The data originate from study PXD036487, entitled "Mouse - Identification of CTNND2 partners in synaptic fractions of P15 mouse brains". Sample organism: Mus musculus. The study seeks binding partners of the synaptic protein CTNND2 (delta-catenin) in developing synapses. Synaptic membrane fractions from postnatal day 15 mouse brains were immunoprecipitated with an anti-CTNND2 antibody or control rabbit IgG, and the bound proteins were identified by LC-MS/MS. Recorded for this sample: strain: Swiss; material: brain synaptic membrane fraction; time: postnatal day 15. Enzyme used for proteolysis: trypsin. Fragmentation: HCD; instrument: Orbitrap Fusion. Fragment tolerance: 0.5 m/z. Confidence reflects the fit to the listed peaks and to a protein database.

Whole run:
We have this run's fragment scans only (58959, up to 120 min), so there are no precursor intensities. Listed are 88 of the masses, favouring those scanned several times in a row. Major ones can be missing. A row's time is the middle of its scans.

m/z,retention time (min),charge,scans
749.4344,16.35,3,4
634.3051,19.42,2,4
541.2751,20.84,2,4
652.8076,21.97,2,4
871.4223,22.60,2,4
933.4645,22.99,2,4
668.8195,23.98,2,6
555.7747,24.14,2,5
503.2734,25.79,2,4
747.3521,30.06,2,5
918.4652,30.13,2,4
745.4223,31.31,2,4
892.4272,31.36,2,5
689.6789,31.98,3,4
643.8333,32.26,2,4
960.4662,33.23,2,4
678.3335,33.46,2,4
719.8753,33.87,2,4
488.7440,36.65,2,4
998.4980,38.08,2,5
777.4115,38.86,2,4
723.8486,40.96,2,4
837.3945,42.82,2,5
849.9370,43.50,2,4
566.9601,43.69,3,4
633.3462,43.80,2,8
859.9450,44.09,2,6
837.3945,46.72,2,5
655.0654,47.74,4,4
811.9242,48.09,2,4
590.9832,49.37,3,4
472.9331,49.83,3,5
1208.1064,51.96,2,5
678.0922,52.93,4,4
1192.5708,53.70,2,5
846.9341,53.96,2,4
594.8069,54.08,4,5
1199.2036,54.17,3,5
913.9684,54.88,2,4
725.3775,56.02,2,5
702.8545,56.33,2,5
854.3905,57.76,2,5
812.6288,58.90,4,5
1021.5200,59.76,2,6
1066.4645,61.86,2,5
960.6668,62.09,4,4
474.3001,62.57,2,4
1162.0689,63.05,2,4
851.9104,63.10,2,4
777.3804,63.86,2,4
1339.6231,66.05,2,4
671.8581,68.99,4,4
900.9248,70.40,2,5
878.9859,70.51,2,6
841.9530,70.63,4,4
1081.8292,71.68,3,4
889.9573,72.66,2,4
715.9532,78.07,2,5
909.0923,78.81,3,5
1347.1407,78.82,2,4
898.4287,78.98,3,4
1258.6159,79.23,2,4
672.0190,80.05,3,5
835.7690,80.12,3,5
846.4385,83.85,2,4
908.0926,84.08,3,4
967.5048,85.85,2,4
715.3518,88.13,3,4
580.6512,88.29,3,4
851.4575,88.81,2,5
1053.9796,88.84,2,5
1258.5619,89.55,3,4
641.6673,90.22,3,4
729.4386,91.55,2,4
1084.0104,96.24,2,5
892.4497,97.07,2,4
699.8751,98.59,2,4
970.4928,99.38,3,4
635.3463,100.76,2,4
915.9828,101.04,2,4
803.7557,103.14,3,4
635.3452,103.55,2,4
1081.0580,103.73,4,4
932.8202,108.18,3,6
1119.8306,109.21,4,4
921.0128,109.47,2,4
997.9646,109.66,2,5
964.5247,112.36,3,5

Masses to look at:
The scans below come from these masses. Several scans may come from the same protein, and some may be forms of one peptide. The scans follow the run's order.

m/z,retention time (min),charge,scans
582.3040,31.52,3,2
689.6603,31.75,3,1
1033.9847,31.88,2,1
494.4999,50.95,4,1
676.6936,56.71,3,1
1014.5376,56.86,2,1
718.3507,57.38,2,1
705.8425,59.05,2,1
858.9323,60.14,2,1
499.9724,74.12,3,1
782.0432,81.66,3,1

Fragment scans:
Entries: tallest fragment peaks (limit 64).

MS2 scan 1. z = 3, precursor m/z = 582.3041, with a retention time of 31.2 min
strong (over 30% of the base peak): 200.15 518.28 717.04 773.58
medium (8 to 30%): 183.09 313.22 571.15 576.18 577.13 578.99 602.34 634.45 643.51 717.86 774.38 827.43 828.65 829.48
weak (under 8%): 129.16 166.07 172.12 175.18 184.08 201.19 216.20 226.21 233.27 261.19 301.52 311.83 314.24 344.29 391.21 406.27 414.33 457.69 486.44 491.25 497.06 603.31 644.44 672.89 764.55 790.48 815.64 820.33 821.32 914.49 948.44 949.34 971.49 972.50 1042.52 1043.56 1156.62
Interpreted peaks:
mz,ion
172.12,a2
175.18,y1
183.09,b2-NH3
200.15,b2
313.22,b3
406.27,y4
414.33,y8++
457.69,y9++
486.44,y10++
578.99,y12++
602.34,y6
603.31,y6 isotope
634.45,y13-H2O++
643.51,y13++
717.04,y14++
764.55,y15-H2O++
773.58,y15++
827.43,y8
914.49,y9
971.49,y10
972.50,y10 isotope
1042.52,y11
1043.56,y11 isotope
1156.62,y12
What it could be:
1) AQLFENAGSPKPVSSGR 99%
Source protein: Rho GTPase-activating protein 42 (Arhgap42, B2RQE8)

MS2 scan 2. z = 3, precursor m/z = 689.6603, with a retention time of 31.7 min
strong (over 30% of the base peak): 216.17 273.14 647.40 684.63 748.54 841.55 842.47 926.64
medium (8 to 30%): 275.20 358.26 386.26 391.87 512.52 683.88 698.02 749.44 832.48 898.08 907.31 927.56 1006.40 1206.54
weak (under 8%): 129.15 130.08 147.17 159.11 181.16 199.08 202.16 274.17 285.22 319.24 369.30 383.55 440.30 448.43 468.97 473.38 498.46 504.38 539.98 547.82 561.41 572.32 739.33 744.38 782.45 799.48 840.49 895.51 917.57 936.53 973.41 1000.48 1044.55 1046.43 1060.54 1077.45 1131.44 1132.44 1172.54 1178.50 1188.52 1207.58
Interpreted peaks:
mz,ion
129.15,y1-H2O
147.17,y1
159.11,immonium W
199.08,b2-NH3
216.17,b2
273.14,b3
319.24,y3
358.26,a4
369.30,b4-NH3
386.26,b4
572.32,b5
647.40,y12++
683.88,parent-H2O+++
698.02,y13++
748.54,y14++
832.48,y15-H2O++
841.55,y15++
898.08,y16++
926.64,y17++
1206.54,y11
1207.58,y11 isotope
What it could be:
1) SQGLWTTSPESSSREDATK 98%
Source protein: Rho GTPase-activating protein 42 (Arhgap42, B2RQE8)

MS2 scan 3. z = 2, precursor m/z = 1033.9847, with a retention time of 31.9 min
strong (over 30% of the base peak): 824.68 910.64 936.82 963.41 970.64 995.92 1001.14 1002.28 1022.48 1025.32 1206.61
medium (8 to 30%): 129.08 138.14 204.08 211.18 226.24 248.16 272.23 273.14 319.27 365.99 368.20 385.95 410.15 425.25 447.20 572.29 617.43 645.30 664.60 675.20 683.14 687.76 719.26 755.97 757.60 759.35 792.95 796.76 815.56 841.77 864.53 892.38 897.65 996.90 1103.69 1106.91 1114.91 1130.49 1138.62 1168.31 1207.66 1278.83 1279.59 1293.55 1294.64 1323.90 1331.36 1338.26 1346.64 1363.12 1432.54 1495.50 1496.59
The same neutral mass as scan 2, in a different charge state and at about the same time. Shared peaks include that scan's b4, b5, y3 and y11.
Interpreted peaks:
mz,ion
129.08,y1-H2O
248.16,y2
319.27,y3
368.20,b4-H2O
385.95,b4
572.29,b5
645.30,a6
719.26,y6
910.64,b17++
963.41,y9-NH3
1025.32,parent-H2O++
1206.61,y11
1207.66,y11 isotope
1293.55,y12
1294.64,y12 isotope
1495.50,y14
1496.59,y14 isotope
What it could be:
1) SQGLWTTSPESSSREDATK 90%
Source protein: Rho GTPase-activating protein 42 (Arhgap42, B2RQE8)

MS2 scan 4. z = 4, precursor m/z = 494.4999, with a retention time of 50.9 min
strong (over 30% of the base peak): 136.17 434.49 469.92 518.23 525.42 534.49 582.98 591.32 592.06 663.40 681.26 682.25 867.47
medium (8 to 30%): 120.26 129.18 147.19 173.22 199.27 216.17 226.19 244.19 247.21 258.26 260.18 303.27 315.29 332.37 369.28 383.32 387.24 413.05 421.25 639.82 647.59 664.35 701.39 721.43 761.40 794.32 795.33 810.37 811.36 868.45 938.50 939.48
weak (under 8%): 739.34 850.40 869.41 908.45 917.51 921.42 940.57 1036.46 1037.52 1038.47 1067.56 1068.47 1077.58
Interpreted peaks:
mz,ion
136.17,immonium Y
147.19,y1
258.26,b2
303.27,y2
332.37,y5++ or b5-H2O++
387.24,b3
434.49,y7++
469.92,y8++
518.23,b4
534.49,y9++
591.32,y10++
663.40,y5
664.35,y5 isotope
681.26,b5
682.25,b5 isotope
794.32,b6
795.33,b6 isotope
810.37,y6
867.47,y7
868.45,y7 isotope
908.45,b7
921.42,y8-NH3
938.50,y8
939.48,y8 isotope
1037.52,b8
1038.47,b8 isotope
1067.56,y9
1068.47,y9 isotope
What it could be:
1) KEEMYLNEAGFNFVRK 99%
Source protein: Rho GTPase-activating protein 42 (Arhgap42, B2RQE8)

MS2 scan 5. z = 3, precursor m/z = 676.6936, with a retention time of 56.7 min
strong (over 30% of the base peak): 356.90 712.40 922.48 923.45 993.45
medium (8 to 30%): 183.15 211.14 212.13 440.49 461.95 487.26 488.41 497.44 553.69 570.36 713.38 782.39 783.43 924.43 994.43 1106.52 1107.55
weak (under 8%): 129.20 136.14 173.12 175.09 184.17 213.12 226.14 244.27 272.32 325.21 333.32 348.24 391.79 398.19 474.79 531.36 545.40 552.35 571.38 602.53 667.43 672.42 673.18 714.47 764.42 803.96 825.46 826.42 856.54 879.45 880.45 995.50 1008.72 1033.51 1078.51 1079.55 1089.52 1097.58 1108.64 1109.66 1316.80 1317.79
Interpreted peaks:
mz,ion
175.09,y1
356.90,y6++
391.79,b7++
398.19,b3
440.49,b8++
461.95,y8++
487.26,y4
497.44,b9++
552.35,b5-H2O
553.69,b10++
570.36,b5
571.38,b5 isotope
602.53,b11++
667.43,b6
672.42,y12-H2O++
712.40,y6
713.38,y6 isotope
764.42,b7-H2O
782.39,b7
783.43,b7 isotope
825.46,y7
826.42,y7 isotope
879.45,b8
880.45,b8 isotope
922.48,y8
923.45,y8 isotope
993.45,b9
994.43,b9 isotope
1089.52,b10-NH3
1106.52,b10
1107.55,b10 isotope
1316.80,b12
1317.79,b12 isotope
What it could be:
1) IFHTAPDPNIPLPQPQSR 99%
Source protein: Rho GTPase-activating protein 42 (Arhgap42, B2RQE8)

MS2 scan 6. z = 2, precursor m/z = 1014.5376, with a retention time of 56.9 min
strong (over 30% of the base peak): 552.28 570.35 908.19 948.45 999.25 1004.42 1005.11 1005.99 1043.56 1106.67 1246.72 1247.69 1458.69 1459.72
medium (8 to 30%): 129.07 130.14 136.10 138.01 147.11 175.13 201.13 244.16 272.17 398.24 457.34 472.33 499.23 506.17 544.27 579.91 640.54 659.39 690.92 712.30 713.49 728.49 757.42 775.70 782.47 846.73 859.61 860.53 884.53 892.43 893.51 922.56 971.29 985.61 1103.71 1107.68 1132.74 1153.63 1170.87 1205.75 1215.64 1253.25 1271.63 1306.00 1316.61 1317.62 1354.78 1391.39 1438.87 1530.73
Same neutral mass as scan 5, in a different charge state and at about the same time. Recurring here: that scan's b3, b5, b7, b10, b12, y1, y6 and y8.
Interpreted peaks:
mz,ion
175.13,y1
244.16,y2-H2O or b2-NH3
398.24,b3
499.23,b4
552.28,b5-H2O
570.35,b5
712.30,y6
782.47,b7
922.56,y8
1005.11,parent-H2O++
1106.67,b10
1107.68,b10 isotope
1246.72,y11
1247.69,y11 isotope
1316.61,b12
1458.69,y13
1459.72,y13 isotope
What it could be:
1) IFHTAPDPNIPLPQPQSR 90%
Source protein: Rho GTPase-activating protein 42 (Arhgap42, B2RQE8)

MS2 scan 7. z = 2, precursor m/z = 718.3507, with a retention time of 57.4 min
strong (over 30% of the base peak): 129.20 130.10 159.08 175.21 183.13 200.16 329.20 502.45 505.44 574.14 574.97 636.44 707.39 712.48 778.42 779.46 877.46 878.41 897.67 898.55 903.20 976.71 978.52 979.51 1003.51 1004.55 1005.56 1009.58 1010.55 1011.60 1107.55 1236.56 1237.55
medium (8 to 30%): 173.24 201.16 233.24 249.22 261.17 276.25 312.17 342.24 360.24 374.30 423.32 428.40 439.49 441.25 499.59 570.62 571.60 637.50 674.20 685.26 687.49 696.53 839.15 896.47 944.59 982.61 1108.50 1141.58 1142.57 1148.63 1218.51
Interpreted peaks:
mz,ion
129.20,y1-H2O
183.13,b2-NH3
200.16,b2
312.17,b3-NH3
329.20,b3
374.30,y3
439.49,y8++
441.25,b4-NH3
505.44,y4
636.44,y5
707.39,y6
778.42,y7
877.46,y8
878.41,y8 isotope
978.52,y9
979.51,y9 isotope
1107.55,y10
1108.50,y10 isotope
1218.51,y11-H2O
1236.56,y11
1237.55,y11 isotope
What it could be:
1) AQEETVAAMMNIK 99%
Source protein: Rho GTPase-activating protein 42 (Arhgap42, B2RQE8)

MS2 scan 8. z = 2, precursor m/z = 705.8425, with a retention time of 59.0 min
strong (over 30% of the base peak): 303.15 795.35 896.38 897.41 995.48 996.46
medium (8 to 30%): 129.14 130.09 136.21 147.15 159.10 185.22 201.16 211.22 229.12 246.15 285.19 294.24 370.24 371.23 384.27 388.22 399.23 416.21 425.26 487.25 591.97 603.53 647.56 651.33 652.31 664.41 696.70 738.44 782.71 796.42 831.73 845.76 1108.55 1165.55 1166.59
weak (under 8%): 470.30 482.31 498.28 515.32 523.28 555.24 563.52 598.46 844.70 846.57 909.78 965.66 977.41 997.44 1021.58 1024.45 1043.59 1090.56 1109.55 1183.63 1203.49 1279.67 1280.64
Interpreted peaks:
mz,ion
129.14,y1-H2O
147.15,y1
229.12,b2-NH3
246.15,b2
285.19,b3-H2O
294.24,y2
303.15,b3
388.22,a4
399.23,b4-NH3
416.21,b4
425.26,y3
487.25,a5
498.28,b5-NH3
515.32,b5
598.46,b6-H2O
651.33,y5
652.31,y5 isotope
696.70,parent-H2O++
738.44,y6
795.35,y7
796.42,y7 isotope
896.38,y8
897.41,y8 isotope
977.41,y9-H2O
995.48,y9
996.46,y9 isotope
1090.56,y10-H2O
1108.55,y10
1109.55,y10 isotope
1165.55,y11
1166.59,y11 isotope
1279.67,y12
1280.64,y12 isotope
What it could be:
1) MNGLVTGSPEMFK 99%
Source protein: Rho GTPase-activating protein 42 (Arhgap42, B2RQE8)

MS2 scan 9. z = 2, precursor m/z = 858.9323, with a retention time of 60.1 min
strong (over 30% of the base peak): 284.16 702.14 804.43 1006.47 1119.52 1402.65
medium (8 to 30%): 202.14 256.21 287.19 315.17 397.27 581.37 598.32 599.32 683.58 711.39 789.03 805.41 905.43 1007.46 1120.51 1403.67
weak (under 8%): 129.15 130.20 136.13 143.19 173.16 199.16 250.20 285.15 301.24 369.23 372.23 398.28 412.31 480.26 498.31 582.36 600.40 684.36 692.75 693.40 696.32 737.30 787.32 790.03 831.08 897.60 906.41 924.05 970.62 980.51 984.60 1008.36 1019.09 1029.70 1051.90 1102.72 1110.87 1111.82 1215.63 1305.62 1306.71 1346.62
Interpreted peaks:
mz,ion
129.15,y1-H2O
202.14,b3
287.19,a4
315.17,b4
412.31,b5
598.32,b6
693.40,b7-H2O
702.14,y13++
711.39,b7
787.32,y8-NH3
804.43,y8
805.41,y8 isotope
905.43,y9
906.41,y9 isotope
1006.47,y10
1007.46,y10 isotope
1119.52,y11
1120.51,y11 isotope
1305.62,y12
1306.71,y12 isotope
1402.65,y13
1403.67,y13 isotope
What it could be:
1) SGGIPWITTPSSSNGQK 99%
Source protein: Rho GTPase-activating protein 42 (Arhgap42, B2RQE8)

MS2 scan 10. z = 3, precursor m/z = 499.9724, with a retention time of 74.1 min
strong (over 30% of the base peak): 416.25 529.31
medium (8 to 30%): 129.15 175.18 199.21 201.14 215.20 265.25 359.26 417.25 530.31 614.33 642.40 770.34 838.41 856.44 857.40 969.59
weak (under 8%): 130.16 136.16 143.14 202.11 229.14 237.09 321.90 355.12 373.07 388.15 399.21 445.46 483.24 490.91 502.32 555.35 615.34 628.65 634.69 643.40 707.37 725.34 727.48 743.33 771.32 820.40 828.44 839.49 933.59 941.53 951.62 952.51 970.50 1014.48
Interpreted peaks:
mz,ion
175.18,y1
215.20,a2
265.25,y5++
321.90,y6++
359.26,y3
399.21,y4-NH3
416.25,y4
417.25,y4 isotope
529.31,y5
530.31,y5 isotope
642.40,y6
643.40,y6 isotope
725.34,b7-H2O
743.33,b7
838.41,b8-H2O
856.44,b8
857.40,b8 isotope
951.62,b9-H2O
969.59,b9
970.50,b9 isotope
1014.48,y10
What it could be:
1) ELLKDGSLLIGALR 99%
Source protein: Rho GTPase-activating protein 42 (Arhgap42, B2RQE8)

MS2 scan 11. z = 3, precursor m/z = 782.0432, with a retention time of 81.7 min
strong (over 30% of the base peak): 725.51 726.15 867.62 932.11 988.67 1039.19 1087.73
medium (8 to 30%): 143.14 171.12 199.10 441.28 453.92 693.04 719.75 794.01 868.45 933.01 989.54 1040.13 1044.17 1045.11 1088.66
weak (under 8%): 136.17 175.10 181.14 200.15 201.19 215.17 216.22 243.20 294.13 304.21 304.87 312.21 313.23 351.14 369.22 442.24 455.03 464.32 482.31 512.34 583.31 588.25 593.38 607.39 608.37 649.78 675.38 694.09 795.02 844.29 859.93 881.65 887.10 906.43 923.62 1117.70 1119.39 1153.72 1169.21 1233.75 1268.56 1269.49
Interpreted peaks:
mz,ion
136.17,immonium Y
143.14,a2
171.12,b2
175.10,y1
304.21,y2
369.22,b4
453.92,y7++
464.32,b5-H2O
482.31,b5
607.39,y4
608.37,y4 isotope
649.78,y10++
693.04,y11++
719.75,b13++
725.51,y18+++
794.01,y13++
867.62,y14++
906.43,y7
932.11,y15++
988.67,y16++
1039.19,y17++
1087.73,y18++
What it could be:
1) GLPTLEFSDSYLDSPDFRER 99%
Source protein: Rho GTPase-activating protein 42 (Arhgap42, B2RQE8)

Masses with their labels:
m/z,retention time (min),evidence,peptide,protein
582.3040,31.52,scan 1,AQLFENAGSPKPVSSGR,Arhgap42
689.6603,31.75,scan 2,SQGLWTTSPESSSREDATK,Arhgap42
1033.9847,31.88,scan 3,SQGLWTTSPESSSREDATK,Arhgap42
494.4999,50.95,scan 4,KEEMYLNEAGFNFVRK,Arhgap42
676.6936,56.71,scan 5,IFHTAPDPNIPLPQPQSR,Arhgap42
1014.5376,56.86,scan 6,IFHTAPDPNIPLPQPQSR,Arhgap42
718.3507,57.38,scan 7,AQEETVAAMMNIK,Arhgap42
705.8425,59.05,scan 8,MNGLVTGSPEMFK,Arhgap42
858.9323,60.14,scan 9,SGGIPWITTPSSSNGQK,Arhgap42
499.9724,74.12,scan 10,ELLKDGSLLIGALR,Arhgap42
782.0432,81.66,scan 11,GLPTLEFSDSYLDSPDFRER,Arhgap42

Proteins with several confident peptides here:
- Scans 1, 2, 3, 4, 5, 6, 7, 8, 9, 10 and 11: 9 peptides of Rho GTPase-activating protein 42 (Arhgap42, B2RQE8). These scans cover residues 2-21, 38-51, 277-289, 351-366, 509-521, 537-554, 625-660 and 770-786 of its 841 residues.